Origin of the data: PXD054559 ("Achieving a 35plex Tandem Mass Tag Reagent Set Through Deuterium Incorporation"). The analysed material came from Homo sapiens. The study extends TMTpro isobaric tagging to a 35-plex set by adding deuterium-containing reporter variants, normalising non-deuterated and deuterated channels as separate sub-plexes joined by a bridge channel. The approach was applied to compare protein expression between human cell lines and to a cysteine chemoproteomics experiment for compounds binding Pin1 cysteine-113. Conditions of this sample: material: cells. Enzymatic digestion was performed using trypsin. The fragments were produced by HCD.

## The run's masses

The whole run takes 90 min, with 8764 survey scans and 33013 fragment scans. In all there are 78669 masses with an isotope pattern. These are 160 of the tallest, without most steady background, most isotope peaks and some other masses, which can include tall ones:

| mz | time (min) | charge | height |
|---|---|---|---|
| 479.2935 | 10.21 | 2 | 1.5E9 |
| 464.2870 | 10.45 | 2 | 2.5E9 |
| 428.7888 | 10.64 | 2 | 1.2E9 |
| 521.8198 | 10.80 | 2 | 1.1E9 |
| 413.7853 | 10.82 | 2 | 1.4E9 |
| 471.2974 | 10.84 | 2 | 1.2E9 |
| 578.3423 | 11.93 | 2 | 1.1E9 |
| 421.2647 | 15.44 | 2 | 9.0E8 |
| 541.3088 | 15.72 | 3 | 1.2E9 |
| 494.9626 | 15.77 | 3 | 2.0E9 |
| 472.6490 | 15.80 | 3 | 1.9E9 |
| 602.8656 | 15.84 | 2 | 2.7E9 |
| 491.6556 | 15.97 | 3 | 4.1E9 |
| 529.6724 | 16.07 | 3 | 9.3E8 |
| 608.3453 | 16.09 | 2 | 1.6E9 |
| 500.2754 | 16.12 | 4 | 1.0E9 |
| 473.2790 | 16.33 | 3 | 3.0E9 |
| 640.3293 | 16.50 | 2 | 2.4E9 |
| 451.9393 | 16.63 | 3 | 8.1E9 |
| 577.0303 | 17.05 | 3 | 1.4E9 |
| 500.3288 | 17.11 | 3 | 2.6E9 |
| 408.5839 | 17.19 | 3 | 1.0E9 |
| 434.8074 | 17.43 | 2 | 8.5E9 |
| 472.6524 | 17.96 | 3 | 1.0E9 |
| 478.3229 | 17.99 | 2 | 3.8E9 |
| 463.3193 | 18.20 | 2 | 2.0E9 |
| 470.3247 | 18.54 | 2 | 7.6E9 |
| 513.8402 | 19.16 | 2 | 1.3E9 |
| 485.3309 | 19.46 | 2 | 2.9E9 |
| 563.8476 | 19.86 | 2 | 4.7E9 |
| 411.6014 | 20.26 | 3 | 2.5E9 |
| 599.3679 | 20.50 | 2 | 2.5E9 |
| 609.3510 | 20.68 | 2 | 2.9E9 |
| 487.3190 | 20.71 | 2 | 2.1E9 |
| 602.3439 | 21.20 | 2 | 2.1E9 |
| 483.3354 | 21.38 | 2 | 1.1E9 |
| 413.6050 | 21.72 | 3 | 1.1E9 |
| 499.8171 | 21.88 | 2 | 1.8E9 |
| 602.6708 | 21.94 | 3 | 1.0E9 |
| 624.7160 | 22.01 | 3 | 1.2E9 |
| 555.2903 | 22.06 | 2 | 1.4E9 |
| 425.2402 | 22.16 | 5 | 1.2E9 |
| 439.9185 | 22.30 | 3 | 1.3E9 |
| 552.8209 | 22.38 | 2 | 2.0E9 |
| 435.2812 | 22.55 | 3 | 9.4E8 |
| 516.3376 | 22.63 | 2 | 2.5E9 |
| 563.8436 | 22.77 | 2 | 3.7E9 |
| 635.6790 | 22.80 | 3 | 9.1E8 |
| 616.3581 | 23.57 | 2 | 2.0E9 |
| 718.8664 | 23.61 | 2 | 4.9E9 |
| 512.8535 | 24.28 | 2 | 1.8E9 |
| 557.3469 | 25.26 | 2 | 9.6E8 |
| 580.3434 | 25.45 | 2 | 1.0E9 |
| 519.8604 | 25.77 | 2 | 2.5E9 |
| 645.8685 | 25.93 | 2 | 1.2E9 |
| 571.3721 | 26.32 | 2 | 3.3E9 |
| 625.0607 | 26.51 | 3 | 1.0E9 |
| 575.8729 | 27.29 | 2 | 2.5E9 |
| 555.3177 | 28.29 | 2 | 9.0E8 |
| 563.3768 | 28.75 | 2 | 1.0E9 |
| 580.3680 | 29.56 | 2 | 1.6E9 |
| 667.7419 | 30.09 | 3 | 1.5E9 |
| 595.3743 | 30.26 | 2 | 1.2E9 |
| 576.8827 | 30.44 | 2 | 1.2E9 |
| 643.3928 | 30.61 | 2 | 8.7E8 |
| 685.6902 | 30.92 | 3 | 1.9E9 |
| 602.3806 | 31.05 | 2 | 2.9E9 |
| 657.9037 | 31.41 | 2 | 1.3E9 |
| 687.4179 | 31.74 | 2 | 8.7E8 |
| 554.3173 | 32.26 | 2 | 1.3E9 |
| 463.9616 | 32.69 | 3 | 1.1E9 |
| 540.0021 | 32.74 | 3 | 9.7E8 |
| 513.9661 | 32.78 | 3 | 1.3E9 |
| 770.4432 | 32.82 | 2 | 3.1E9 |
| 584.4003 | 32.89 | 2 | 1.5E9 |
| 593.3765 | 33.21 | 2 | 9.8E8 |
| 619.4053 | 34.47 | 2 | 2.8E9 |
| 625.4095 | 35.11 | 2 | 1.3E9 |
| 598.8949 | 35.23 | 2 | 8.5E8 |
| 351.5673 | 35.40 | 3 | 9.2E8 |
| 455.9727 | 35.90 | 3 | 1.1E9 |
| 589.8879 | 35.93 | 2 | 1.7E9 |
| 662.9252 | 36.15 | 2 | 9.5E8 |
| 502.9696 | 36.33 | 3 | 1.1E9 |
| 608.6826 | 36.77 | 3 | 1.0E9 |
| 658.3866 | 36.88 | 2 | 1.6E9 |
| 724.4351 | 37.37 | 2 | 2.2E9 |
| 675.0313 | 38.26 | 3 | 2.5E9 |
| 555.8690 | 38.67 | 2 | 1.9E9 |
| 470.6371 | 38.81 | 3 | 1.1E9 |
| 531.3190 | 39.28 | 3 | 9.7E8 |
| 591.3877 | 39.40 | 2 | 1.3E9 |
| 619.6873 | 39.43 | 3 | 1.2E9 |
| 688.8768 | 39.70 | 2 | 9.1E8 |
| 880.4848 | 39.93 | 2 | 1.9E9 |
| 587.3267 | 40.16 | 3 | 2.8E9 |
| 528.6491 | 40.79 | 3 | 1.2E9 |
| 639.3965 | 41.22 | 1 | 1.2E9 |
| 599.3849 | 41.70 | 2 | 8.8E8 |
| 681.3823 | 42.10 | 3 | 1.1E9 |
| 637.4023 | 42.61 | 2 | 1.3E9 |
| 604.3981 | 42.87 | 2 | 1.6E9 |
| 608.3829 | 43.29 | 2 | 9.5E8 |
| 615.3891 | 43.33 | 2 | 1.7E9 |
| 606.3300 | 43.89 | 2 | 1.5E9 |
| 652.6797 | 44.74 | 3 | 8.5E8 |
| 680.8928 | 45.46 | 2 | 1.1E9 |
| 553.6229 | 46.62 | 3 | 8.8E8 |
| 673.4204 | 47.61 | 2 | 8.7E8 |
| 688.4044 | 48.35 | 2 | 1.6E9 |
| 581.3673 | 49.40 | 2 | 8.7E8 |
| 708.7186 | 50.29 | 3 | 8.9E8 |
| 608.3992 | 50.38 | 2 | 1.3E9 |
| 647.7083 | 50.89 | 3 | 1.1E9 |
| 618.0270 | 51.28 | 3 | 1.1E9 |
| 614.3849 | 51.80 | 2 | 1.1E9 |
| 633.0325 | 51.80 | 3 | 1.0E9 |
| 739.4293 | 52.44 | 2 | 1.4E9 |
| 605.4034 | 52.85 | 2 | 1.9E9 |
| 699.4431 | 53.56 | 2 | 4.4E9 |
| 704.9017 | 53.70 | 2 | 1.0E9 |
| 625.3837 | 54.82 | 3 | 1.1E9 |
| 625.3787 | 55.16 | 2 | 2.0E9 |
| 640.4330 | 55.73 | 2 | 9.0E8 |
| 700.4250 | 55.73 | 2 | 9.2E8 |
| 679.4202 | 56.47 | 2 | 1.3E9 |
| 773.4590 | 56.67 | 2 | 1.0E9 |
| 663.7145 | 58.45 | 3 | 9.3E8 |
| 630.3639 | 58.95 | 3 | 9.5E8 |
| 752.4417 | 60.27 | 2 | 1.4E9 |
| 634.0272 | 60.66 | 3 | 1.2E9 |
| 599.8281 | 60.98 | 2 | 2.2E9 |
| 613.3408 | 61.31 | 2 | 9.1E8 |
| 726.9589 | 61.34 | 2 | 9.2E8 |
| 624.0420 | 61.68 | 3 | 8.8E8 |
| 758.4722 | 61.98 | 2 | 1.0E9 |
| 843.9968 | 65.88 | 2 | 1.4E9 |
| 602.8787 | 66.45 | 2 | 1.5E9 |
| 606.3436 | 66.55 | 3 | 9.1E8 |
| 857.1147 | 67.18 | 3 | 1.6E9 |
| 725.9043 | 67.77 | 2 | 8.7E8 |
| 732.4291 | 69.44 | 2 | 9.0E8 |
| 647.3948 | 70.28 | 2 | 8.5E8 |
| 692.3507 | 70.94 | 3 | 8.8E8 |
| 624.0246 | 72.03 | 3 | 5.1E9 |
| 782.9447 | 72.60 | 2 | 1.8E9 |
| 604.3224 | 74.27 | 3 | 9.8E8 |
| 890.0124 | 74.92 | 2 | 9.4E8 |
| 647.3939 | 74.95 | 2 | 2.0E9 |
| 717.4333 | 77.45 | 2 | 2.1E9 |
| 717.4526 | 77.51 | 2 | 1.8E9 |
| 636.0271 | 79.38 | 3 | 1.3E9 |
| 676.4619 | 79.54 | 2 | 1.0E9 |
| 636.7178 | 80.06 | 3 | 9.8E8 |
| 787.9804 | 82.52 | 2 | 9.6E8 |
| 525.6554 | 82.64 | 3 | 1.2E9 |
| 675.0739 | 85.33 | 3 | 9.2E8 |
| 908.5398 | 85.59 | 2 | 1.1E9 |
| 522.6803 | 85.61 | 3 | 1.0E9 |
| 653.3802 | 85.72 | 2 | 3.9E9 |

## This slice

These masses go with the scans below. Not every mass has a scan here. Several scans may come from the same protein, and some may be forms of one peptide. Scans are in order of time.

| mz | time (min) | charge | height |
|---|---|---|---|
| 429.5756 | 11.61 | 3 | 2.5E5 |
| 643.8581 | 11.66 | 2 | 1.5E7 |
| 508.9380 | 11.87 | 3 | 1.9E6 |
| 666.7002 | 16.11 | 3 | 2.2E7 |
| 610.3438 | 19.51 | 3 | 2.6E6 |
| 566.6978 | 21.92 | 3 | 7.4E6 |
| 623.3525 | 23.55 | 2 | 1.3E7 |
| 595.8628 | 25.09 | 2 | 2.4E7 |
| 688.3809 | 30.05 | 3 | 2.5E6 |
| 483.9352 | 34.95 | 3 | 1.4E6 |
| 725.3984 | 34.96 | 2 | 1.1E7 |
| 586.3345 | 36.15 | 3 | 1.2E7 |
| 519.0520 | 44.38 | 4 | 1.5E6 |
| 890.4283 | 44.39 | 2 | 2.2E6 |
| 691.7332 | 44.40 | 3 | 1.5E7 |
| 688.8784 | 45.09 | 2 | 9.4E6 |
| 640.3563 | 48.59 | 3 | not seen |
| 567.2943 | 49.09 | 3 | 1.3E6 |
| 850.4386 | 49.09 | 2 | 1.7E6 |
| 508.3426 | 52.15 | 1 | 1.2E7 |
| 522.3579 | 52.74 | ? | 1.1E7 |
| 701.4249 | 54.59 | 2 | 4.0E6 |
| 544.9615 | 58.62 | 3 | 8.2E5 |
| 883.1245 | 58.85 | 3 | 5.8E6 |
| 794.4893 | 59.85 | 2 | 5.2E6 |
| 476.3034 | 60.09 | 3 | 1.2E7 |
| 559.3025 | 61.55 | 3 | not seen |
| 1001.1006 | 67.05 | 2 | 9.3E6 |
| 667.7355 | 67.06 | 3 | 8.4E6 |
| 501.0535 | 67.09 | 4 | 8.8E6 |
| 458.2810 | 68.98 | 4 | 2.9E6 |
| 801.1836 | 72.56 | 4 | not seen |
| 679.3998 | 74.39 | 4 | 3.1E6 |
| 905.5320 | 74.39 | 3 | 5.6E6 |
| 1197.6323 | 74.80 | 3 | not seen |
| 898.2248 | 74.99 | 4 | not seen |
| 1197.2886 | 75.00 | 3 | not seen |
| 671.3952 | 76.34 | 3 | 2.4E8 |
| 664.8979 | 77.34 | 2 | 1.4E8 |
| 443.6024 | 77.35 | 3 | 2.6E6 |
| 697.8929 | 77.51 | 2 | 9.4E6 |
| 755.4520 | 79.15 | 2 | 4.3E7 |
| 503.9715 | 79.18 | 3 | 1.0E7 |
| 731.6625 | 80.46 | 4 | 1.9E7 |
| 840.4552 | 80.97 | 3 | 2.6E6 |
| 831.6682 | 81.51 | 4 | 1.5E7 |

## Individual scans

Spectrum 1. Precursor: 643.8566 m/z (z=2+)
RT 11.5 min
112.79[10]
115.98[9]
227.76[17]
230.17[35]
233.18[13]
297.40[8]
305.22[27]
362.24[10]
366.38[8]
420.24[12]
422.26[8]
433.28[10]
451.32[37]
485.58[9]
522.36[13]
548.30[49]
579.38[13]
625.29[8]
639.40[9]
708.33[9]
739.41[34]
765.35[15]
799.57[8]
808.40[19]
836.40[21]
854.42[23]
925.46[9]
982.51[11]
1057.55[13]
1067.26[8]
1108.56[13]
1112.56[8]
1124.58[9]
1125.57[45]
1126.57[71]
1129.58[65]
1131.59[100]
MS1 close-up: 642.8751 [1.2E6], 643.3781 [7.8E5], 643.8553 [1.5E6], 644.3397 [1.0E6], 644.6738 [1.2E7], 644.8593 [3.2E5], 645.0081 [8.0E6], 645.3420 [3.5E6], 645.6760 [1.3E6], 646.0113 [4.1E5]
What it could be:
1. (tmtpro)-GADC(cam)GAK(tmtpro) | confident
Source protein: UDP-N-acetylhexosamine pyrophosphorylase (UAP1, Q16222) (or a close relative)
Matched peaks:
  451.32 y1
  522.36 y2
  579.38 y3
  739.41 y4
  854.42 y5
  925.46 y6
  362.24 b1
  433.28 b2
  548.30 b3
  708.33 b4
  765.35 b5
  836.40 b6
  808.40 a6
  305.22 tag ion

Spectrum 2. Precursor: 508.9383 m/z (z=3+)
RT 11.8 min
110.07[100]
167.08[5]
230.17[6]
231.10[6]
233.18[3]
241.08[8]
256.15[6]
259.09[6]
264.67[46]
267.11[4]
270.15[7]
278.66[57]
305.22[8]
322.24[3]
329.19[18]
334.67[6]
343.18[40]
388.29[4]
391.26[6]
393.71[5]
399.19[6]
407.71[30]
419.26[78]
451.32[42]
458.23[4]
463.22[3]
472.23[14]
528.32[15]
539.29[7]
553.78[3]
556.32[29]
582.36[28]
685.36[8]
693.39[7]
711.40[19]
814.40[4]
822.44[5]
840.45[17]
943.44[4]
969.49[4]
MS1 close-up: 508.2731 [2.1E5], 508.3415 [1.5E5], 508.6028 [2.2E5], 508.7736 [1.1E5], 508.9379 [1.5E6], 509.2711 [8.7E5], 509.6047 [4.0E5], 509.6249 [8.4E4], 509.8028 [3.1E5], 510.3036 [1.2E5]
What it could be:
1. (tmtpro)-NHEEEMK(tmtpro) | confident
Source protein: Keratin, type I cytoskeletal 10 (KRT10, P13645) (or a close relative), a common contaminant
Matched peaks:
  451.32 y1
  582.36 y2
  711.40 y3
  840.45 y4
  969.49 y5
  553.78 y6++
  419.26 b1
  556.32 b2
  278.66 b2++
  685.36 b3
  343.18 b3++
  814.40 b4
  407.71 b4++
  943.44 b5
  472.23 b5++
  693.39 y3-H2O
  822.44 y4-H2O
  539.29 b2-NH3
  270.15 b2-NH3++
  334.67 b3-NH3++
  399.19 b4-NH3++
  463.22 b5-H2O++
  391.26 a1
  528.32 a2
  231.10 int EE-CO
  241.08 int EE-H2O
  259.09 int EE
  267.11 int HE
  110.07 H immonium
  305.22 tag ion

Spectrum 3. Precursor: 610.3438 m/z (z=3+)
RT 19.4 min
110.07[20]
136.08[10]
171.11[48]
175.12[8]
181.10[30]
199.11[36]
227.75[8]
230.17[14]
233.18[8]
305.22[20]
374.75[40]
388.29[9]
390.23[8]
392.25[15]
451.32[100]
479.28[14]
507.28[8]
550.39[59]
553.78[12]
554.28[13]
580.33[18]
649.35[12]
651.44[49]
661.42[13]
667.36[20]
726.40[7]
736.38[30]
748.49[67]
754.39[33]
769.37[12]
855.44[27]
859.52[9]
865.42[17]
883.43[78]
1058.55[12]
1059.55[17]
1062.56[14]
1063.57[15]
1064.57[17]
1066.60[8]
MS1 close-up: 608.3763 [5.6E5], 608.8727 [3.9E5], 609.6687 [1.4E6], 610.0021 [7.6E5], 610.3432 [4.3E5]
What it could be:
1. (tmtpro)-SSTSSEPTPTVK(tmtpro) | confident
Source protein: Cytospin-A (SPECC1L, Q69YQ0)
Matched peaks:
  451.32 y1
  550.39 y2
  651.44 y3
  748.49 y4
  374.75 y4++
  392.25 b1
  479.28 b2
  580.33 b3
  667.36 b4
  754.39 b5
  883.43 b6
  649.35 b4-H2O
  736.38 b5-H2O
  865.42 b6-H2O
  726.40 a5
  855.44 a6
  171.11 int PT-CO
  181.10 int PT-H2O
  199.11 int PT
  305.22 tag ion

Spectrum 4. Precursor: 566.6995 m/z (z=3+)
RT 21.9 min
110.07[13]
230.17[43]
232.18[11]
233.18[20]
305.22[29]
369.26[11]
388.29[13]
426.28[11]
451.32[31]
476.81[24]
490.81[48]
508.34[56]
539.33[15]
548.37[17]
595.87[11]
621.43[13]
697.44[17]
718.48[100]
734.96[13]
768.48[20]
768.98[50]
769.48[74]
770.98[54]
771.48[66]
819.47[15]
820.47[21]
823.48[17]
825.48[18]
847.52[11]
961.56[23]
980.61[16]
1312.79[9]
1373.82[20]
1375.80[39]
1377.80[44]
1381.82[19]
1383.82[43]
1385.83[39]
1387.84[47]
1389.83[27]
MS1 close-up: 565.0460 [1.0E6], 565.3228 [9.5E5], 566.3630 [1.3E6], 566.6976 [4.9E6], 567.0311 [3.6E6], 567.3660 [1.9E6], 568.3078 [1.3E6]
What it could be:
1. (tmtpro)-K(tmtpro)NEPLGK(tmtpro) | confident
Source protein: Telomere-associated protein RIF1 (RIF1, Q5UIP0)
Matched peaks:
  451.32 y1
  508.34 y2
  621.43 y3
  718.48 y4
  847.52 y5
  961.56 y6
  369.26 b1++
  426.28 b2++
  980.61 b3
  490.81 b3++
  539.33 b4++
  595.87 b5++
  305.22 tag ion

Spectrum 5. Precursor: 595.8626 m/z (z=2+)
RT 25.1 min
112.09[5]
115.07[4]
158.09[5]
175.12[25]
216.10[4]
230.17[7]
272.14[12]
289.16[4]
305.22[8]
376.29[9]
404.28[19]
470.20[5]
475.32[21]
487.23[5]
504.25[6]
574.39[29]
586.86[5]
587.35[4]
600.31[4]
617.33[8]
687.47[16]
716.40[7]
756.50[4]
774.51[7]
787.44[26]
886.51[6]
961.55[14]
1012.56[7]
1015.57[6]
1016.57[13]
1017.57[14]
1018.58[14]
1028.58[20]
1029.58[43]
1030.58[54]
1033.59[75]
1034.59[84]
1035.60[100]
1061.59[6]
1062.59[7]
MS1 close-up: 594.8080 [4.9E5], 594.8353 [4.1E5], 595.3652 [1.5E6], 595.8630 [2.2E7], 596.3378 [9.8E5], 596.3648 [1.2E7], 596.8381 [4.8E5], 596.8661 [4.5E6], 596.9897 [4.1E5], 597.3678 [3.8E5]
What it could be:
1. (tmtpro)-VAVLSQNR | confident
Source protein: Acetyl-CoA acetyltransferase, cytosolic (ACAT2, Q9BWD1)
Matched peaks:
  175.12 y1
  289.16 y2
  504.25 y4
  617.33 y5
  716.40 y6
  787.44 y7
  404.28 b1
  475.32 b2
  574.39 b3
  687.47 b4
  774.51 b5
  158.09 y1-NH3
  272.14 y2-NH3
  487.23 y4-NH3
  600.31 y5-NH3
  756.50 b5-H2O
  376.29 a1
  586.86 prec-H2O++
  587.35 prec-NH3++
  112.09 R-NH3 immonium
  305.22 tag ion

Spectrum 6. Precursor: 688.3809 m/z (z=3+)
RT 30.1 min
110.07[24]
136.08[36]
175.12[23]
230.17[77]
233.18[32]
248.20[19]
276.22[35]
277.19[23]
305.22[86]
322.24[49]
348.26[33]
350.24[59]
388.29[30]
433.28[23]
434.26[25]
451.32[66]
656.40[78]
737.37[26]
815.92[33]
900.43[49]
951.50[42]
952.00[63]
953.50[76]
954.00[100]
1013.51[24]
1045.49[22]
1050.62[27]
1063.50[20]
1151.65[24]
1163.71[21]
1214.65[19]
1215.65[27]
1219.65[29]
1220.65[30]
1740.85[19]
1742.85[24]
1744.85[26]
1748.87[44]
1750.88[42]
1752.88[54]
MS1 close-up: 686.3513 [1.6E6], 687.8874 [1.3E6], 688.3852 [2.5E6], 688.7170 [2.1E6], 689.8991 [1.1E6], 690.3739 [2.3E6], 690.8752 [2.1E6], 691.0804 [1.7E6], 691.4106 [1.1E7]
What it could be:
1. (tmtpro)-EESSYILESNRK(tmtpro) | fairly confident
Source protein: Isoform 3 of Protein RUFY3 (RUFY3, Q7L099-3) (or a close relative)
Matched peaks:
  451.32 y1
  1050.62 y6
  1163.71 y7
  434.26 b1
  737.37 b4
  900.43 b5
  1013.51 b6
  136.08 Y immonium
  305.22 tag ion

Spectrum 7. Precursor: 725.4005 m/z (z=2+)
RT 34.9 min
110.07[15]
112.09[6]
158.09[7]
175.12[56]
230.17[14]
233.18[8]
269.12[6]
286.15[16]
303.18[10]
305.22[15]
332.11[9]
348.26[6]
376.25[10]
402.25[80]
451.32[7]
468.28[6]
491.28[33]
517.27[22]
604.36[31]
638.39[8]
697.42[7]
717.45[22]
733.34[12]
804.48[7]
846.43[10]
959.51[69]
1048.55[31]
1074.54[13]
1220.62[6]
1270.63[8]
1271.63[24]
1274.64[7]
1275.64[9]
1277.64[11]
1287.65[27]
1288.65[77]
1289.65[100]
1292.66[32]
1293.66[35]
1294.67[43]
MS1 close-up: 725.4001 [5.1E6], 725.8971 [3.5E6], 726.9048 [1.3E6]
What it could be:
1. (tmtpro)-ADLISEDVQR | confident
Source protein: Rho guanine nucleotide exchange factor 1 (ARHGEF1, Q92888)
Matched peaks:
  175.12 y1
  303.18 y2
  402.25 y3
  517.27 y4
  733.34 y6
  846.43 y7
  959.51 y8
  1074.54 y9
  376.25 b1
  491.28 b2
  604.36 b3
  717.45 b4
  804.48 b5
  1048.55 b7
  158.09 y1-NH3
  286.15 y2-NH3
  348.26 a1
  332.11 int SED
  112.09 R-NH3 immonium
  305.22 tag ion

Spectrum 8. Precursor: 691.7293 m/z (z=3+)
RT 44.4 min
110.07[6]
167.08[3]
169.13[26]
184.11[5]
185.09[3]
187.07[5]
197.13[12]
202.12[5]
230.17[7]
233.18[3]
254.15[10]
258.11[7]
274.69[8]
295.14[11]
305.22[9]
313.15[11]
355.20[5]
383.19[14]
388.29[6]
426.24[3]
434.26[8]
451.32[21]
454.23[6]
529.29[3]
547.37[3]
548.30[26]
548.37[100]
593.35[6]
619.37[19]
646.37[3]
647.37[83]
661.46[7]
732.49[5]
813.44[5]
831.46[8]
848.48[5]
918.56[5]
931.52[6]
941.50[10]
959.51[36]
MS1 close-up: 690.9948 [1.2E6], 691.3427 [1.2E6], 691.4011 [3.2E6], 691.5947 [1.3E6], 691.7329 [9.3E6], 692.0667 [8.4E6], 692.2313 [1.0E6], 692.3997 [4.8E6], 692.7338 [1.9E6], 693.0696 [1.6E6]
What it could be:
1. (tmtpro)-ENVPSQPVGEALPK(tmtpro) | fairly confident
Source protein: Zinc fingers and homeoboxes protein 3 (ZHX3, Q9H4I2)
Matched peaks:
  451.32 y1
  548.37 y2
  274.69 y2++
  661.46 y3
  732.49 y4
  918.56 y6
  434.26 b1
  548.30 b2
  647.37 b3
  831.46 b5
  959.51 b6
  813.44 b5-H2O
  941.50 b6-H2O
  619.37 a3
  931.52 a6
  167.08 int PS-H2O
  169.13 int VP-CO
  185.09 int PS
  187.07 int GE
  197.13 int VP
  254.15 int PVG
  258.11 int GEA
  295.14 int PSQ-H2O
  313.15 int PSQ
  383.19 int PVGE
  454.23 int PVGEA
  305.22 tag ion

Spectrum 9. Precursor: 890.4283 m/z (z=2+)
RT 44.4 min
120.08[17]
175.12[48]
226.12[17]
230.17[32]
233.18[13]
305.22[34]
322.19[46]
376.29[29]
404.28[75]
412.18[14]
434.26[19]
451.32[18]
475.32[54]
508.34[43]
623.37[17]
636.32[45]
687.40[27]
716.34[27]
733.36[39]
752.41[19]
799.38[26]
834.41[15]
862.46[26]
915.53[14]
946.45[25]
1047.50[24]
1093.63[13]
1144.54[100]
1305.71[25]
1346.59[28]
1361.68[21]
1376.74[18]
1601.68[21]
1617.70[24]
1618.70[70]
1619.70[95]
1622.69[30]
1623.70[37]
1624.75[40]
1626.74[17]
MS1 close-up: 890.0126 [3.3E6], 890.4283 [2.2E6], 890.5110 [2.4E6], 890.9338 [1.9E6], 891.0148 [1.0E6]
What it could be:
1. (tmtpro)-ESDYFTPQGEFR | confident
Source protein: Dolichyl-diphosphooligosaccharide--protein glycosyltransferase subunit STT3B (STT3B, Q8TCJ2)
Matched peaks:
  175.12 y1
  322.19 y2
  733.36 y6
  834.41 y7
  1346.59 y11
  434.26 b1
  636.32 b3
  799.38 b4
  946.45 b5
  1047.50 b6
  1144.54 b7
  716.34 y6-NH3
  412.18 int PQGE
  120.08 F immonium
  305.22 tag ion

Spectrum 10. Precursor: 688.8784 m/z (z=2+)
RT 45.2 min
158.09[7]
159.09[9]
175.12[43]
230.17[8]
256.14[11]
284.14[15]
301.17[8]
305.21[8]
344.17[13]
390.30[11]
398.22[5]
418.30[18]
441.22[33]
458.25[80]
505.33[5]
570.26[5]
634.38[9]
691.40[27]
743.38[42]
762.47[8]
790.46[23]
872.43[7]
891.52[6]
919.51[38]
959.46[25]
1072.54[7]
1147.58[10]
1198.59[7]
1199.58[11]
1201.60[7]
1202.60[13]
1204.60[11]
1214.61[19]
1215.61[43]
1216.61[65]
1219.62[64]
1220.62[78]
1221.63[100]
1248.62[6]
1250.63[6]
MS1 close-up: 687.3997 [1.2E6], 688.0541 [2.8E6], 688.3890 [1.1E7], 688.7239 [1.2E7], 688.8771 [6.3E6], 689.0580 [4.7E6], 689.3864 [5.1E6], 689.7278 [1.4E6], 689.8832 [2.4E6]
What it could be:
1. (tmtpro)-LSEGVEPWR | confident
Source protein: Histone acetyltransferase KAT6A (KAT6A, Q92794)
Matched peaks:
  175.12 y1
  458.25 y3
  743.38 y6
  872.43 y7
  959.46 y8
  418.30 b1
  505.33 b2
  634.38 b3
  691.40 b4
  790.46 b5
  919.51 b6
  158.09 y1-NH3
  344.17 y2-NH3
  441.22 y3-NH3
  570.26 y4-NH3
  390.30 a1
  762.47 a5
  891.52 a6
  256.14 int PW-CO
  284.14 int PW
  159.09 W immonium
  305.21 tag ion

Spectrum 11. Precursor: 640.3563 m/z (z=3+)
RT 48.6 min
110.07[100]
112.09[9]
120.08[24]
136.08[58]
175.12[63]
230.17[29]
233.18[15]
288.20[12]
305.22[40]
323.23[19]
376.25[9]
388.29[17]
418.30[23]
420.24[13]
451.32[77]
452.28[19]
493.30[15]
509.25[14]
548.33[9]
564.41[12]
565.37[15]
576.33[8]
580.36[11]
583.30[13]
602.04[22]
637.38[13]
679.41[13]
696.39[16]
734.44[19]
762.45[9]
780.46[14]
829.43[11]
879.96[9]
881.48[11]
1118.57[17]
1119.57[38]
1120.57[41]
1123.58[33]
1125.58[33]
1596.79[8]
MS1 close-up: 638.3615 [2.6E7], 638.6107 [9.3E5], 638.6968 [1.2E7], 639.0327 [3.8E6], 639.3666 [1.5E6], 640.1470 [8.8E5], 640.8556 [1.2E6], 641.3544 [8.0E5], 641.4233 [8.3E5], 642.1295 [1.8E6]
What it could be:
1. (tmtpro)-FLNTYQNPGEK(tmtpro) | confident
Source protein: Paraneoplastic antigen Ma1 (PNMA1, Q8ND90)
Matched peaks:
  451.32 y1
  580.36 y2
  637.38 y3
  734.44 y4
  452.28 b1
  565.37 b2
  679.41 b3
  780.46 b4
  762.45 b4-H2O
  120.08 F immonium
  136.08 Y immonium
  305.22 tag ion

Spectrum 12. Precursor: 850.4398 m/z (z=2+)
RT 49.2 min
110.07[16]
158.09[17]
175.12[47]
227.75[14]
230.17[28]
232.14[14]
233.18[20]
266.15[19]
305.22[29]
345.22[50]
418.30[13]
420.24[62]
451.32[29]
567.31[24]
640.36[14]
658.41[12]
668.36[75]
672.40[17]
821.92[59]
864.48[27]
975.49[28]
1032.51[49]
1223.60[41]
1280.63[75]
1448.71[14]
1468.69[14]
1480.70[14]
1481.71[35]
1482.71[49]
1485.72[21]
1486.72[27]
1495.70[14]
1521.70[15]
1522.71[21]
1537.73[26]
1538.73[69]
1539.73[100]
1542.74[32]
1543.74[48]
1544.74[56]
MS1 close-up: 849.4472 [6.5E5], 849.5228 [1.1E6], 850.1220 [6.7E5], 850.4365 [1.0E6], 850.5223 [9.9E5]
What it could be:
1. (tmtpro)-DFTPVC(cam)TTELGR | confident
Source protein: Peroxiredoxin-6 (PRDX6, P30041)
Matched peaks:
  175.12 y1
  232.14 y2
  345.22 y3
  1032.51 y9
  1280.63 y11
  420.24 b1
  567.31 b2
  668.36 b3
  864.48 b5
  158.09 y1-NH3
  640.36 a3
  305.22 tag ion

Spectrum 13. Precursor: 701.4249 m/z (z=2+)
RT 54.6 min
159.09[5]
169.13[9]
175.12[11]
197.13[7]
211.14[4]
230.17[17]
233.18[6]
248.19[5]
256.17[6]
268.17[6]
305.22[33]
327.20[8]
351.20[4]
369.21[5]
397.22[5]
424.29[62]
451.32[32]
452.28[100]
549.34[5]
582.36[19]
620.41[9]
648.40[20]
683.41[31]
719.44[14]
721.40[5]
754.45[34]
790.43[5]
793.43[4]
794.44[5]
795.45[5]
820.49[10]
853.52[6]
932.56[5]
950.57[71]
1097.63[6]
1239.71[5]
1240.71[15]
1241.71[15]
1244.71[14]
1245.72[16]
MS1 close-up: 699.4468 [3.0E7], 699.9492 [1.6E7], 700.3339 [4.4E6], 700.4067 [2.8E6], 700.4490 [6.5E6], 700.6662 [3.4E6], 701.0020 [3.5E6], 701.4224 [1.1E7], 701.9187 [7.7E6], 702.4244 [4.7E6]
What it could be:
1. (tmtpro)-FPVATMK(tmtpro) | confident
Source protein: Telomere-associated protein RIF1 (RIF1, Q5UIP0)
Matched peaks:
  451.32 y1
  582.36 y2
  683.41 y3
  754.45 y4
  853.52 y5
  950.57 y6
  452.28 b1
  549.34 b2
  648.40 b3
  719.44 b4
  820.49 b5
  369.21 y4-NH3++
  932.56 y6-H2O
  424.29 a1
  620.41 a3
  169.13 int PV-CO
  197.13 int PV
  268.17 int PVA
  305.22 tag ion

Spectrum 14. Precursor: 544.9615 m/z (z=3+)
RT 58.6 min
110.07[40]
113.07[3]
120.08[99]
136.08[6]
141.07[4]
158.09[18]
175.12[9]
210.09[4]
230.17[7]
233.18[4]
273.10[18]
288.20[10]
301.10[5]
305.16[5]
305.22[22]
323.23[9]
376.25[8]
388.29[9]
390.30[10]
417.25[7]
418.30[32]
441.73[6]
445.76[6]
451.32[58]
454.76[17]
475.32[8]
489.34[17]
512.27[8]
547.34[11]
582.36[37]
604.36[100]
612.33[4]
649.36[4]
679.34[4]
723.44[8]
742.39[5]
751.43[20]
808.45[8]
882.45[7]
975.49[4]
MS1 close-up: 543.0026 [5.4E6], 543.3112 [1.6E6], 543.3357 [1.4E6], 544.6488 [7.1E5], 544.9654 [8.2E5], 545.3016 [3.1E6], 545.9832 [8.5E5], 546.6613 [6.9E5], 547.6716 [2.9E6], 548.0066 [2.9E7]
What it could be:
1. (tmtpro)-LADFGT(-h2o)C(cam)MK(tmtpro) | fairly confident
Source protein: Rho-associated protein kinase 2 (ROCK2, O75116) (or a close relative)
Matched peaks:
  451.32 y1
  582.36 y2
  742.39 y3
  882.45 y5
  441.73 y5++
  418.30 b1
  489.34 b2
  604.36 b3
  751.43 b4
  808.45 b5
  390.30 a1
  723.44 a4
  113.07 int GT(-h2o)-CO
  141.07 int GT(-h2o)
  301.10 int GT(-h2o)C(cam)
  120.08 F immonium
  305.22 tag ion

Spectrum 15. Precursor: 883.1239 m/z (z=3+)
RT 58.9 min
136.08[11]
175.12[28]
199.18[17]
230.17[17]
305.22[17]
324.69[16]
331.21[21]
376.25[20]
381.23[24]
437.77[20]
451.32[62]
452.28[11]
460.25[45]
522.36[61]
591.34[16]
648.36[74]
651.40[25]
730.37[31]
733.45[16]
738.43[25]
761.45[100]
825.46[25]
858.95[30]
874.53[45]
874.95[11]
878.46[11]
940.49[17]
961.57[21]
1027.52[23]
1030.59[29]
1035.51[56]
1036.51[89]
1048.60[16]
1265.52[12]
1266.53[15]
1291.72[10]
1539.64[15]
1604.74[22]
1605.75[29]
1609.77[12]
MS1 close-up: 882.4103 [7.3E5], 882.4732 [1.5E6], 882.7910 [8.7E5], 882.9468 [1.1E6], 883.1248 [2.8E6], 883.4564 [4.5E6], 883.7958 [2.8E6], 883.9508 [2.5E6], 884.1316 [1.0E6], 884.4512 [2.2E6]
What it could be:
1. (tmtpro)-ASQGLLSSIENSESDSSEAK(tmtpro) | confident
Source protein: Telomere-associated protein RIF1 (RIF1, Q5UIP0)
Matched peaks:
  451.32 y1
  522.36 y2
  651.40 y3
  738.43 y4
  825.46 y5
  940.49 y6
  1027.52 y7
  376.25 b1
  591.34 b3
  648.36 b4
  761.45 b5
  874.53 b6
  961.57 b7
  1048.60 b8
  1030.59 b8-H2O
  733.45 a5
  305.22 tag ion

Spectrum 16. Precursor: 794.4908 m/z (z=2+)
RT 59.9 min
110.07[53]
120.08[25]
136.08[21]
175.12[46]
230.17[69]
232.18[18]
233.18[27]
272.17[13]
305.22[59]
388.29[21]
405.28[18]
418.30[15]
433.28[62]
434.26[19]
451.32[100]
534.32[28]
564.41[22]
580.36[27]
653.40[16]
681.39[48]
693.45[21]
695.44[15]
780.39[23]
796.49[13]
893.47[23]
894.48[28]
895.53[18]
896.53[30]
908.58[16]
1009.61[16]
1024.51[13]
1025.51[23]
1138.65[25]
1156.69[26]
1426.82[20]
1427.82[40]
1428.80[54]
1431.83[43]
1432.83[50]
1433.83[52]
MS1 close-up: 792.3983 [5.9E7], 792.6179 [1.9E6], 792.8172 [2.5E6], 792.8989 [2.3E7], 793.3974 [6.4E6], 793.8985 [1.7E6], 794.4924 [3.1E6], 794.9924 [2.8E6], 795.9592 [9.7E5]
What it could be:
1. (tmtpro)-QTFITLEK(tmtpro) | fairly confident
Source protein: Telomere-associated protein RIF1 (RIF1, Q5UIP0)
Matched peaks:
  451.32 y1
  580.36 y2
  693.45 y3
  433.28 b1
  534.32 b2
  681.39 b3
  895.53 b5
  405.28 a1
  653.40 a3
  120.08 F immonium
  305.22 tag ion

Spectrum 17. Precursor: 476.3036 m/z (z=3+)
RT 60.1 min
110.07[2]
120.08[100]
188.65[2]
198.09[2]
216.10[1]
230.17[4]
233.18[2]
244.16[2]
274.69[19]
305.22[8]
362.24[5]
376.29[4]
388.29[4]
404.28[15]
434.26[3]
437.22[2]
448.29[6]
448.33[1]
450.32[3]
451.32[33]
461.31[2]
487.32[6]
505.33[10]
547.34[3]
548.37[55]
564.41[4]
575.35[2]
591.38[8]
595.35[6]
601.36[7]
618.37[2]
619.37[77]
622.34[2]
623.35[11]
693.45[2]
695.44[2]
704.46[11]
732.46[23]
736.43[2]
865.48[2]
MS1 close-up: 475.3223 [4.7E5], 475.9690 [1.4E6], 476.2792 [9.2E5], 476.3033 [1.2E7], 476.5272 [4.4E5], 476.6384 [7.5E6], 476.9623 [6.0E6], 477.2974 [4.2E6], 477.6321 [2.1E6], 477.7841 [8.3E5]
What it could be:
1. (tmtpro)-VTNIFPK(tmtpro) | confident
Source protein: Dolichyl-diphosphooligosaccharide--protein glycosyltransferase subunit STT3B (STT3B, Q8TCJ2)
Matched peaks:
  451.32 y1
  548.37 y2
  274.69 y2++
  695.44 y3
  404.28 b1
  505.33 b2
  619.37 b3
  732.46 b4
  487.32 b2-H2O
  601.36 b3-H2O
  376.29 a1
  591.38 a3
  704.46 a4
  198.09 int TN-H2O
  216.10 int TN
  120.08 F immonium
  305.22 tag ion

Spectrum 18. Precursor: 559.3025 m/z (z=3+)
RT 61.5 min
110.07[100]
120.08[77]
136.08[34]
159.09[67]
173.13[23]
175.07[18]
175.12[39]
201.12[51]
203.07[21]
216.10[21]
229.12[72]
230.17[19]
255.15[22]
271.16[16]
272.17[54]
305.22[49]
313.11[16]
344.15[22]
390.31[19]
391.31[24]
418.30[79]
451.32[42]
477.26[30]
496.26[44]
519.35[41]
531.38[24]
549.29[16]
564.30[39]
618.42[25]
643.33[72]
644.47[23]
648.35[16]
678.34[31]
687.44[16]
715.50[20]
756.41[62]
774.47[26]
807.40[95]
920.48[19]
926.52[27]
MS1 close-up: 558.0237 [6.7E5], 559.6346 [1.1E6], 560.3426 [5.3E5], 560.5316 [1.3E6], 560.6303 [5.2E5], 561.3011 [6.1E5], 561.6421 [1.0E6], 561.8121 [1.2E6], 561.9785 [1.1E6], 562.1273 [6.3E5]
What it could be:
1. (tmtpro)-GDSWGILFSHPR | confident
Source protein: Peroxiredoxin-6 (PRDX6, P30041)
Matched peaks:
  175.12 y1
  272.17 y2
  496.26 y4
  643.33 y5
  756.41 y6
  926.52 y8
  477.26 b2
  564.30 b3
  807.40 b5
  920.48 b6
  255.15 y2-NH3
  175.07 int DS-CO
  203.07 int DS
  110.07 H immonium
  120.08 F immonium
  159.09 W immonium
  305.22 tag ion

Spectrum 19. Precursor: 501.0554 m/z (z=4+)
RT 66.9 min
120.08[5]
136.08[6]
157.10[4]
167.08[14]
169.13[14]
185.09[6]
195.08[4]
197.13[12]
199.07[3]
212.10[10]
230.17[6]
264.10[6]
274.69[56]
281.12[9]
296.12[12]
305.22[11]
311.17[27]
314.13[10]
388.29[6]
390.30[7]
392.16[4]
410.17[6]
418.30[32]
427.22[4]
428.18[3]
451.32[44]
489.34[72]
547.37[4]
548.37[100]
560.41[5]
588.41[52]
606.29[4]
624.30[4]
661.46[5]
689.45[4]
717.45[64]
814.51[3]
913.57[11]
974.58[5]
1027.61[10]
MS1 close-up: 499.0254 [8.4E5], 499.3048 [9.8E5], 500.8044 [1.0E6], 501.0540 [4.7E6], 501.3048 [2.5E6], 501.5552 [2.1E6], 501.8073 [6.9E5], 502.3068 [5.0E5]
What it could be:
1. (tmtpro)-IAVEPVNPSELPK(tmtpro) | confident
Source protein: 116 kDa U5 small nuclear ribonucleoprotein component (EFTUD2, Q15029)
Matched peaks:
  451.32 y1
  548.37 y2
  274.69 y2++
  661.46 y3
  974.58 y6
  418.30 b1
  489.34 b2
  588.41 b3
  717.45 b4
  814.51 b5
  913.57 b6
  1027.61 b7
  390.30 a1
  560.41 a3
  689.45 a4
  157.10 int PS-CO
  167.08 int PS-H2O
  169.13 int PV-CO
  185.09 int PS
  197.13 int PV
  212.10 int NP
  296.12 int PSE-H2O
  311.17 int PVN
  314.13 int PSE
  427.22 int PSEL
  428.18 int NPSE
  624.30 int PVNPSE
  305.22 tag ion

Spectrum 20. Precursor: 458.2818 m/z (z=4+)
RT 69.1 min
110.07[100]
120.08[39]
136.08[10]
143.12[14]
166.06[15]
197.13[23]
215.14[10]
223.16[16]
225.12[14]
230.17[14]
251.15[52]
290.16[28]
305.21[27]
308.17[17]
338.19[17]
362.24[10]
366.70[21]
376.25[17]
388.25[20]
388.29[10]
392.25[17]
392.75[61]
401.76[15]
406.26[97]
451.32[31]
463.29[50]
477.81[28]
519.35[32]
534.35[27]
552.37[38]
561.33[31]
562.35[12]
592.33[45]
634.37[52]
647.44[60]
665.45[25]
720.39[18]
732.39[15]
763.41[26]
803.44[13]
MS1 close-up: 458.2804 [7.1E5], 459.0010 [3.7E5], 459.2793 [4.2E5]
What it could be: none found

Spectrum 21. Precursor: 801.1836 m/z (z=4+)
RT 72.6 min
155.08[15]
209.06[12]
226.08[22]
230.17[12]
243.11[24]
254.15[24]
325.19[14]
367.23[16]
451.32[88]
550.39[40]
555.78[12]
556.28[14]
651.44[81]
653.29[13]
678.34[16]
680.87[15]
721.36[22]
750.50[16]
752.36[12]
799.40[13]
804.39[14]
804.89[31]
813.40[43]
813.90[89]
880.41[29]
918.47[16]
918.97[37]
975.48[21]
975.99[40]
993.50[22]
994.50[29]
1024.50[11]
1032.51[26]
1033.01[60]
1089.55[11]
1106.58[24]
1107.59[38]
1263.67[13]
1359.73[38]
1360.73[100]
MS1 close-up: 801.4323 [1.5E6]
What it could be:
1. (tmtpro)-FDGSENRPFSPSPLNNISSTVTVK(tmtpro) | fairly confident
Source protein: Telomere-associated protein RIF1 (RIF1, Q5UIP0)
Matched peaks:
  451.32 y1
  550.39 y2
  651.44 y3
  750.50 y4
  555.78 b7++
  721.36 b10++
  813.40 b12++
  918.47 b14++
  975.48 b15++
  1032.51 b16++
  804.39 b12-H2O++
  325.19 int PLN
  556.28 b7++ isotope
  975.99 b15++ isotope
  1033.01 b16++ isotope

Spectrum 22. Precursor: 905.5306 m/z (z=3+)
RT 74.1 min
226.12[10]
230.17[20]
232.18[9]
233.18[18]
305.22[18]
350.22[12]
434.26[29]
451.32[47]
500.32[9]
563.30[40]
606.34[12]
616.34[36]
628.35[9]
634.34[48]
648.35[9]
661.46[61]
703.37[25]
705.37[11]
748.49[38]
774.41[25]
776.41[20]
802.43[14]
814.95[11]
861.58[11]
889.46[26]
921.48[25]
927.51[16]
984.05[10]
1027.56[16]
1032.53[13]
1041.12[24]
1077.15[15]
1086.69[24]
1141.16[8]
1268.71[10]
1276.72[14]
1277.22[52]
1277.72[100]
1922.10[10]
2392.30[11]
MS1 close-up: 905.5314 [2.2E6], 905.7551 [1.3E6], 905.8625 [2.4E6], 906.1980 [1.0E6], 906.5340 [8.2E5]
What it could be:
1. (tmtpro)-EEAPASPLRPLYPQISPLK(tmtpro) | confident
Source protein: Forkhead box protein K1 (FOXK1, P85037)
Matched peaks:
  451.32 y1
  661.46 y3
  748.49 y4
  861.58 y5
  1086.69 y7
  1041.12 y16++
  1141.16 y18++
  434.26 b1
  563.30 b2
  634.34 b3
  802.43 b5
  889.46 b6
  628.35 b9++
  814.95 b12++
  927.51 b14++
  984.05 b15++
  1027.56 b16++
  606.34 a3
  226.12 int PQ
  305.22 tag ion

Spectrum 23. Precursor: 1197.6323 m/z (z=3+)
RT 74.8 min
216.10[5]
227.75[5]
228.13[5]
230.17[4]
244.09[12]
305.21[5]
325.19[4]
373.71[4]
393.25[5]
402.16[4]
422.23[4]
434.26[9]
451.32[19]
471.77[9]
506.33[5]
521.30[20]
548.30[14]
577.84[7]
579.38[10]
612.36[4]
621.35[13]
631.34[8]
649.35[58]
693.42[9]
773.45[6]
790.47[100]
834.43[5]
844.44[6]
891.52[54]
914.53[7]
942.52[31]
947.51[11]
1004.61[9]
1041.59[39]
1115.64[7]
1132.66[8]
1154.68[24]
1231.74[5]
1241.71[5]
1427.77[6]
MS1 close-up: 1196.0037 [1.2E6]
What it could be:
1. (tmtpro)-ENTPPVVISADQMVNEDSQVQITPNQK(tmtpro) as its M+1 isotope | fairly confident
Source protein: Telomere-associated protein RIF1 (RIF1, Q5UIP0)
Matched peaks:
  451.32 y1
  579.38 y2
  693.42 y3
  790.47 y4
  891.52 y5
  1004.61 y6
  1132.66 y7
  1231.74 y8
  434.26 b1
  548.30 b2
  649.35 b3
  942.52 b6
  1041.59 b7
  1154.68 b8
  1241.71 b9
  1427.77 b11
  773.45 y4-NH3
  1115.64 y7-NH3
  631.34 b3-H2O
  621.35 a3
  914.53 a6
  216.10 int NT
  228.13 int QV
  244.09 int DQ
  393.25 int PPVV
  402.16 int SADQ
  506.33 int PPVVI
  305.21 tag ion

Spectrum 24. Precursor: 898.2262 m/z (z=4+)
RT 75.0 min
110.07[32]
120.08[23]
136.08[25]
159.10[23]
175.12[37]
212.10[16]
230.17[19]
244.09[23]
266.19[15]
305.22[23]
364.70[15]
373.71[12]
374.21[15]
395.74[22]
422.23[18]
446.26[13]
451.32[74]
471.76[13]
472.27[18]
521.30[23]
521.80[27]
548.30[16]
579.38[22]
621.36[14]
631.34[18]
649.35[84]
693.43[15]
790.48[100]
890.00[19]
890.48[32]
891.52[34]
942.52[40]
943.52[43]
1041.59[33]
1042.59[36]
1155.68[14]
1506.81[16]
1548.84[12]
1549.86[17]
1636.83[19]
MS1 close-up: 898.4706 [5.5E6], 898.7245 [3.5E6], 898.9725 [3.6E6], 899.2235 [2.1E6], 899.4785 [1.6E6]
What it could be:
1. (tmtpro)-ENTPPVVISADQMVNEDSQVQITPNQK(tmtpro) | fairly confident
Source protein: Telomere-associated protein RIF1 (RIF1, Q5UIP0)
Matched peaks:
  451.32 y1
  579.38 y2
  693.43 y3
  790.48 y4
  395.74 y4++
  891.52 y5
  446.26 y5++
  548.30 b2
  649.35 b3
  942.52 b6
  1041.59 b7
  631.34 b3-H2O
  621.36 a3
  212.10 int PN
  244.09 int DQ
  305.22 tag ion
  943.52 b6 isotope
  1042.59 b7 isotope

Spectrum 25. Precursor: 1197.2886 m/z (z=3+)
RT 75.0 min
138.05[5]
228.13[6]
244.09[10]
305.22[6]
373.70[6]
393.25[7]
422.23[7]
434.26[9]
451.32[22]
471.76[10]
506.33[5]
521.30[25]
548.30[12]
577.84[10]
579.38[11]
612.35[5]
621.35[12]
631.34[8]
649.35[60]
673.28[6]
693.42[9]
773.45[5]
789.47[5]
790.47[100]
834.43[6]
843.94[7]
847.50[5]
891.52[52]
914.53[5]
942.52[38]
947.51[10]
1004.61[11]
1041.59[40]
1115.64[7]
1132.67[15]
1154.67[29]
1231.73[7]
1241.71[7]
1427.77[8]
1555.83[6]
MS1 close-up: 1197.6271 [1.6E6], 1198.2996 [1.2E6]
Same neutral mass as scan 24, at another charge and at about the same time. Shared peaks include scan 24's b3, b6, b7, y1, y2, y3, y4 and y5.
What it could be:
1. (tmtpro)-ENTPPVVISADQMVNEDSQVQITPNQK(tmtpro) | fairly confident
Source protein: Telomere-associated protein RIF1 (RIF1, Q5UIP0)
Matched peaks:
  451.32 y1
  579.38 y2
  693.42 y3
  790.47 y4
  891.52 y5
  1004.61 y6
  1132.67 y7
  1231.73 y8
  434.26 b1
  548.30 b2
  649.35 b3
  942.52 b6
  1041.59 b7
  1154.67 b8
  1241.71 b9
  1427.77 b11
  1555.83 b12
  773.45 y4-NH3
  1115.64 y7-NH3
  631.34 b3-H2O
  621.35 a3
  914.53 a6
  228.13 int QV
  244.09 int DQ
  393.25 int PPVV
  506.33 int PPVVI
  305.22 tag ion

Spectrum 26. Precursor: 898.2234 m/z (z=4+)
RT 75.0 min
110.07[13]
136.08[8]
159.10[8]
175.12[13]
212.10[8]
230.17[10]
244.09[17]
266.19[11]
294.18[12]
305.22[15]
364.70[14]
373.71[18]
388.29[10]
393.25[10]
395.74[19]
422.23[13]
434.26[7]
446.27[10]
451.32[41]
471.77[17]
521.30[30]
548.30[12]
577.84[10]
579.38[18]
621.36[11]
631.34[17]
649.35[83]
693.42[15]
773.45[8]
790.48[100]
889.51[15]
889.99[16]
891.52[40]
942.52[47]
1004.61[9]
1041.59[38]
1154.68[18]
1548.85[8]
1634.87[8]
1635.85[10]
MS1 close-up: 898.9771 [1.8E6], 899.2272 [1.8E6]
The same precursor as scan 24 and at about the same time. Shared peaks include scan 24's b7, y1, y2, y3, y4, y4++, y5 and y5++.
What it could be:
1. (tmtpro)-ENTPPVVISADQMVNEDSQVQITPNQK(tmtpro) | fairly confident
Source protein: Telomere-associated protein RIF1 (RIF1, Q5UIP0)
Matched peaks:
  451.32 y1
  579.38 y2
  693.42 y3
  790.48 y4
  395.74 y4++
  891.52 y5
  446.27 y5++
  1004.61 y6
  434.26 b1
  548.30 b2
  649.35 b3
  942.52 b6
  1041.59 b7
  1154.68 b8
  773.45 y4-NH3
  631.34 b3-H2O
  621.36 a3
  212.10 int PN
  244.09 int DQ
  294.18 int PPV
  393.25 int PPVV
  305.22 tag ion

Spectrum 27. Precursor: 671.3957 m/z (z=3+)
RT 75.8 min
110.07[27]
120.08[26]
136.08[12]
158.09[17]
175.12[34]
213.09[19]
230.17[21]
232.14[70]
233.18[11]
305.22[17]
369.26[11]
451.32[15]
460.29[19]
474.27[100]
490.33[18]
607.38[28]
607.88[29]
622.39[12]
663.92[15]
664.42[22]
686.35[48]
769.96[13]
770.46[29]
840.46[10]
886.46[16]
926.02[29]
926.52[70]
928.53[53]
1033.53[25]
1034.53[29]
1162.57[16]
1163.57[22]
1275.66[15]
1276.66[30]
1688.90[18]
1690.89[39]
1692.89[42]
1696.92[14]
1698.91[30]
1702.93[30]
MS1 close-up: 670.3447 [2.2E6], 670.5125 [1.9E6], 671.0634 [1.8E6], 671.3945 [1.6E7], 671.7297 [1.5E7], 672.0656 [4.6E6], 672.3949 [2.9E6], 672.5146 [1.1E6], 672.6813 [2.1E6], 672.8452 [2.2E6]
What it could be:
1. (tmtpro)-K(tmtpro)IEFSLPDLEGR | confident
Source protein: 26S proteasome regulatory subunit 7 (PSMC2, P35998)
Matched peaks:
  175.12 y1
  232.14 y2
  474.27 y4
  686.35 y6
  886.46 y8
  1033.53 y9
  1162.57 y10
  1275.66 y11
  369.26 b1++
  490.33 b3++
  607.38 b5++
  663.92 b6++
  769.96 b8++
  158.09 y1-NH3
  213.09 int PD
  120.08 F immonium
  305.22 tag ion
  607.88 b5++ isotope
  664.42 b6++ isotope
  1034.53 y9 isotope
  1163.57 y10 isotope

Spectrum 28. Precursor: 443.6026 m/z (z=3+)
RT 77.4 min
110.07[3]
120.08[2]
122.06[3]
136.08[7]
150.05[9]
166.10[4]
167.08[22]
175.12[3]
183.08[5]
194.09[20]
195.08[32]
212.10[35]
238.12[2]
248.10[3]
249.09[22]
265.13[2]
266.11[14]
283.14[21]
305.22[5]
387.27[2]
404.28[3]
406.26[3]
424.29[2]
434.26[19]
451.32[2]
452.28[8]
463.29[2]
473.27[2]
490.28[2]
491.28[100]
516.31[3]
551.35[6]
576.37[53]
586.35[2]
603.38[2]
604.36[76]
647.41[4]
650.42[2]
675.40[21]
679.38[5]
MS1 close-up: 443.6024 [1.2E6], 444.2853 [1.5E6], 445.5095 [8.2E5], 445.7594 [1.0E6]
What it could be:
1. (tmtpro)-FVVYEVLR | fairly confident
Source protein: UDP-N-acetylhexosamine pyrophosphorylase (UAP1, Q16222)
Matched peaks:
  175.12 y1
  387.27 y3
  516.31 y4
  679.38 y5
  452.28 b1
  551.35 b2
  650.42 b3
  424.29 a1
  120.08 F immonium
  136.08 Y immonium
  305.22 tag ion

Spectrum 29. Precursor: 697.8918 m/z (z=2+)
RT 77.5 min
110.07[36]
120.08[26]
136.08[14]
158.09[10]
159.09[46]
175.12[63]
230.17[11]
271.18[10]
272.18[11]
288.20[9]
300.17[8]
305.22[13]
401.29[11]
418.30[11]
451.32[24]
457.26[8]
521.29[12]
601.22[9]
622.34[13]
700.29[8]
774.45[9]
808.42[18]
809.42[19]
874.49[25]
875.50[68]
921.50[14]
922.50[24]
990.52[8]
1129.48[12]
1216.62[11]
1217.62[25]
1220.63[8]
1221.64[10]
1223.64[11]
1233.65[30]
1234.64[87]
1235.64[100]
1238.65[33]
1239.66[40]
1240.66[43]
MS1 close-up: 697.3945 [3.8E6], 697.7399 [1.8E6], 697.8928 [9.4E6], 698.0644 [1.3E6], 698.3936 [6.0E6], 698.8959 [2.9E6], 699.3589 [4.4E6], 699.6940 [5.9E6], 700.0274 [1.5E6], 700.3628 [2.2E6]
What it could be:
1. (tmtpro)-TDTWLWLR | confident
Source protein: Integrator complex subunit 10 (INTS10, Q9NVR2)
Matched peaks:
  175.12 y1
  288.20 y2
  874.49 y6
  521.29 b2
  622.34 b3
  808.42 b4
  921.50 b5
  158.09 y1-NH3
  271.18 y2-NH3
  457.26 y3-NH3
  159.09 W immonium
  305.22 tag ion

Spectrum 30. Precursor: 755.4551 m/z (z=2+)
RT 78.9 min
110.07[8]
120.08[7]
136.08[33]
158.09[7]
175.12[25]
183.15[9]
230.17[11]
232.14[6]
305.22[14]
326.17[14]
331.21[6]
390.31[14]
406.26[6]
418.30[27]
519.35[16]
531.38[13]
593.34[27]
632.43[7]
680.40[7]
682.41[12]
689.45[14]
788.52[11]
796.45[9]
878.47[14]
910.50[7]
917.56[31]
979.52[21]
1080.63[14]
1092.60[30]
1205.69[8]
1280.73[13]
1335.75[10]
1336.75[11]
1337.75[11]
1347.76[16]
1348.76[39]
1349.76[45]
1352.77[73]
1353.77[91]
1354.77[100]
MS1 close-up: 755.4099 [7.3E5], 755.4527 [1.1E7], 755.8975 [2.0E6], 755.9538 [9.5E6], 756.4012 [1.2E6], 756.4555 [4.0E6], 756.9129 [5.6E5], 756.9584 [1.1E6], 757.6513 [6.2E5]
What it could be:
1. (tmtpro)-LLTGVEYVVGR | confident
Source protein: Nibrin (NBN, O60934)
Matched peaks:
  175.12 y1
  232.14 y2
  331.21 y3
  593.34 y5
  878.47 y8
  979.52 y9
  1092.60 y10
  418.30 b1
  531.38 b2
  632.43 b3
  689.45 b4
  788.52 b5
  917.56 b6
  1080.63 b7
  158.09 y1-NH3
  390.31 a1
  136.08 Y immonium
  305.22 tag ion

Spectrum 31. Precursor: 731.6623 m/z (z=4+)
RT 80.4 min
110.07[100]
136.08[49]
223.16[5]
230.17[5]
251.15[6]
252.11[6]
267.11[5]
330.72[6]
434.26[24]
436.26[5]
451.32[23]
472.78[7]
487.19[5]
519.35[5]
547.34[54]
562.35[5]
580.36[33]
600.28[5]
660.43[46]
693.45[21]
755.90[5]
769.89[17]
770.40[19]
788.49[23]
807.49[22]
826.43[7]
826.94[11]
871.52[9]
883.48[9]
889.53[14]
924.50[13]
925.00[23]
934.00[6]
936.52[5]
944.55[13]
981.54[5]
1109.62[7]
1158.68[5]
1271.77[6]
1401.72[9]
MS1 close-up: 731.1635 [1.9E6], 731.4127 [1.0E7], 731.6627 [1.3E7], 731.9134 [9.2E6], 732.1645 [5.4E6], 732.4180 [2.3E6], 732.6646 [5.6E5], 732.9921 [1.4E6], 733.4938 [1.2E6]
What it could be:
1. (tmtpro)-EILQTYGYEHILTLHNLEK(tmtpro) as its M+1 isotope | fairly confident
Matched peaks:
  451.32 y1
  580.36 y2
  693.45 y3
  807.49 y4
  944.55 y5
  472.78 y5++
  1158.68 y7
  1271.77 y8
  434.26 b1
  547.34 b2
  660.43 b3
  788.49 b4
  889.53 b5
  1109.62 b7
  1401.72 b9
  769.89 b10++
  826.43 b11++
  562.35 y2-H2O
  871.52 b5-H2O
  924.50 b13-H2O++
  925.00 b13-NH3++
  981.54 b14-NH3++
  519.35 a2
  223.16 int HI-CO
  251.15 int HI
  252.11 int HN
  267.11 int EH
  487.19 int GYEH
  110.07 H immonium
  136.08 Y immonium
  770.40 b10++ isotope
  826.94 b11++ isotope

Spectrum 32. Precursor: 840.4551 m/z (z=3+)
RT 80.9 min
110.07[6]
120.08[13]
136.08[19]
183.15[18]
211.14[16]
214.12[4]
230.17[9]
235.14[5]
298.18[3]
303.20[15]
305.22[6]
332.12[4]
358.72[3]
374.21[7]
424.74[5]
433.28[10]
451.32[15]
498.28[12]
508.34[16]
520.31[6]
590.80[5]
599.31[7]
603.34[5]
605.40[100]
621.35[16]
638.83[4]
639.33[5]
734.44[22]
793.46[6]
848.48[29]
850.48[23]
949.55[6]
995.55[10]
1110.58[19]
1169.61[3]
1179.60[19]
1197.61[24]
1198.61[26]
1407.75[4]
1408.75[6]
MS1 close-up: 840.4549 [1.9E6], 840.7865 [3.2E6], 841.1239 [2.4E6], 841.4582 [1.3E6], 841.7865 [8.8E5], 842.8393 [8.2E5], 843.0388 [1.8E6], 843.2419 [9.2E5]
What it could be:
1. (tmtpro)-QSTLNFDSPLYVGGMPGK(tmtpro) | confident
Source protein: Slit homolog 2 protein (SLIT2, O94813)
Matched peaks:
  451.32 y1
  508.34 y2
  605.40 y3
  303.20 y3++
  793.46 y5
  850.48 y6
  949.55 y7
  433.28 b1
  520.31 b2
  621.35 b3
  734.44 b4
  848.48 b5
  995.55 b6
  1110.58 b7
  1197.61 b8
  1407.75 b10
  603.34 b3-H2O
  1179.60 b8-H2O
  1169.61 a8
  183.15 int PL-CO
  211.14 int PL
  214.12 int VGG
  298.18 int SPL
  374.21 int PLY
  120.08 F immonium
  136.08 Y immonium
  305.22 tag ion
  1198.61 b8 isotope
  1408.75 b10 isotope

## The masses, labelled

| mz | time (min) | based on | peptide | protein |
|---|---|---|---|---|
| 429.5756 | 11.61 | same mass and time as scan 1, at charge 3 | (tmtpro)-GADC(cam)GAK(tmtpro) | UAP1 (or a close relative) |
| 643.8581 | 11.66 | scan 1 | (tmtpro)-GADC(cam)GAK(tmtpro) | UAP1 (or a close relative) |
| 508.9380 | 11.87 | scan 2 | (tmtpro)-NHEEEMK(tmtpro) | KRT10 (or a close relative), a contaminant |
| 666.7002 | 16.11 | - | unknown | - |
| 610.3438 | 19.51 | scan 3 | (tmtpro)-SSTSSEPTPTVK(tmtpro) | SPECC1L |
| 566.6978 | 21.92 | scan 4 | (tmtpro)-K(tmtpro)NEPLGK(tmtpro) | RIF1 |
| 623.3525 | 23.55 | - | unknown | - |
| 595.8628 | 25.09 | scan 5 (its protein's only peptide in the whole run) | (tmtpro)-VAVLSQNR | ACAT2 (rests on one peptide) |
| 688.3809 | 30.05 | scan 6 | (tmtpro)-EESSYILESNRK(tmtpro) | RUFY3 (or a close relative) |
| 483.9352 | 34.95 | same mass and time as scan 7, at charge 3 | (tmtpro)-ADLISEDVQR | ARHGEF1 |
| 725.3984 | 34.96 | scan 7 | (tmtpro)-ADLISEDVQR | ARHGEF1 |
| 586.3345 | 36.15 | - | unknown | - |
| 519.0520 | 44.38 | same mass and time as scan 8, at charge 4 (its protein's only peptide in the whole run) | (tmtpro)-ENVPSQPVGEALPK(tmtpro) | ZHX3 (rests on one peptide) |
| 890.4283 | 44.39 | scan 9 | (tmtpro)-ESDYFTPQGEFR | STT3B |
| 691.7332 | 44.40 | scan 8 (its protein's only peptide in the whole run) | (tmtpro)-ENVPSQPVGEALPK(tmtpro) | ZHX3 (rests on one peptide) |
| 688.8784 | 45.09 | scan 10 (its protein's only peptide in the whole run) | (tmtpro)-LSEGVEPWR | KAT6A (rests on one peptide) |
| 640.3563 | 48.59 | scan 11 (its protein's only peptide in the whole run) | (tmtpro)-FLNTYQNPGEK(tmtpro) | PNMA1 (rests on one peptide) |
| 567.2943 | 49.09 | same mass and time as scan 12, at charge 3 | (tmtpro)-DFTPVC(cam)TTELGR | PRDX6 |
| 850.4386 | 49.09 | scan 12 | (tmtpro)-DFTPVC(cam)TTELGR | PRDX6 |
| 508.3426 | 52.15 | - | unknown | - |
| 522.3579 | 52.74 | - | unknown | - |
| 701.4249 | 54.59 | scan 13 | (tmtpro)-FPVATMK(tmtpro) | RIF1 |
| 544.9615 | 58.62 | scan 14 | (tmtpro)-LADFGT(-h2o)C(cam)MK(tmtpro) | ROCK2 (or a close relative) |
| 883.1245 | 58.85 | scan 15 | (tmtpro)-ASQGLLSSIENSESDSSEAK(tmtpro) | RIF1 |
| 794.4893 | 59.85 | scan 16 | (tmtpro)-QTFITLEK(tmtpro) | RIF1 |
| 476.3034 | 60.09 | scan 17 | (tmtpro)-VTNIFPK(tmtpro) | STT3B |
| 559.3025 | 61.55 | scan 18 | (tmtpro)-GDSWGILFSHPR | PRDX6 |
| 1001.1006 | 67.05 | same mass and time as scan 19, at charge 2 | (tmtpro)-IAVEPVNPSELPK(tmtpro) | EFTUD2 |
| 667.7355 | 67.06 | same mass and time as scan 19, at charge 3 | (tmtpro)-IAVEPVNPSELPK(tmtpro) | EFTUD2 |
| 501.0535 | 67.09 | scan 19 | (tmtpro)-IAVEPVNPSELPK(tmtpro) | EFTUD2 |
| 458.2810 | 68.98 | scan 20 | unknown | - |
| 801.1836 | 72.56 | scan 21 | (tmtpro)-FDGSENRPFSPSPLNNISSTVTVK(tmtpro) | RIF1 |
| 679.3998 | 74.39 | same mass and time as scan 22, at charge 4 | (tmtpro)-EEAPASPLRPLYPQISPLK(tmtpro) | FOXK1 |
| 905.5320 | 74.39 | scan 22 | (tmtpro)-EEAPASPLRPLYPQISPLK(tmtpro) | FOXK1 |
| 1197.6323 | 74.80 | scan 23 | (tmtpro)-ENTPPVVISADQMVNEDSQVQITPNQK(tmtpro) as its M+1 isotope | RIF1 |
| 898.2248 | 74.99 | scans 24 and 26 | (tmtpro)-ENTPPVVISADQMVNEDSQVQITPNQK(tmtpro) | RIF1 |
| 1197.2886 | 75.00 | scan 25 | (tmtpro)-ENTPPVVISADQMVNEDSQVQITPNQK(tmtpro) | RIF1 |
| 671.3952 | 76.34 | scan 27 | (tmtpro)-K(tmtpro)IEFSLPDLEGR | PSMC2 |
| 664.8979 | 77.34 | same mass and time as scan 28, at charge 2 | (tmtpro)-FVVYEVLR | UAP1 |
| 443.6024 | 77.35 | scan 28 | (tmtpro)-FVVYEVLR | UAP1 |
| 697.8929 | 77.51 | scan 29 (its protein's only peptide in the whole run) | (tmtpro)-TDTWLWLR | INTS10 (rests on one peptide) |
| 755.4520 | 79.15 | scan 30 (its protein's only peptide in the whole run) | (tmtpro)-LLTGVEYVVGR | NBN (rests on one peptide) |
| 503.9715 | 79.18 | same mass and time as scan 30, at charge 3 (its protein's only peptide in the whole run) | (tmtpro)-LLTGVEYVVGR | NBN (rests on one peptide) |
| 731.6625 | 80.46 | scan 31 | (tmtpro)-EILQTYGYEHILTLHNLEK(tmtpro) as its M+1 isotope | - |
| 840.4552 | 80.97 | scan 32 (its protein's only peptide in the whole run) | (tmtpro)-QSTLNFDSPLYVGGMPGK(tmtpro) | SLIT2 (rests on one peptide) |
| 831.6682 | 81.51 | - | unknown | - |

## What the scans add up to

- Scans 1 and 28: 2 peptides of UDP-N-acetylhexosamine pyrophosphorylase (UAP1, Q16222). These scans cover residues 272-278 and 392-399 of its 522 residues. 1 of the peptides could also come from a close relative.
- Scans 4, 13, 15, 16, 21, 23, 24, 25 and 26: 6 peptides of Telomere-associated protein RIF1 (RIF1, Q5UIP0). These scans cover residues 696-702, 793-799, 1219-1250, 1386-1412 and 1541-1560 of its 2472 residues.
- Scans 9 and 17: 2 peptides of Dolichyl-diphosphooligosaccharide--protein glycosyltransferase subunit STT3B (STT3B, Q8TCJ2). These scans cover residues 692-703 and 787-793 of its 826 residues.
- Scans 12 and 18: 2 peptides of Peroxiredoxin-6 (PRDX6, P30041). These scans cover residues 30-53 of its 224 residues.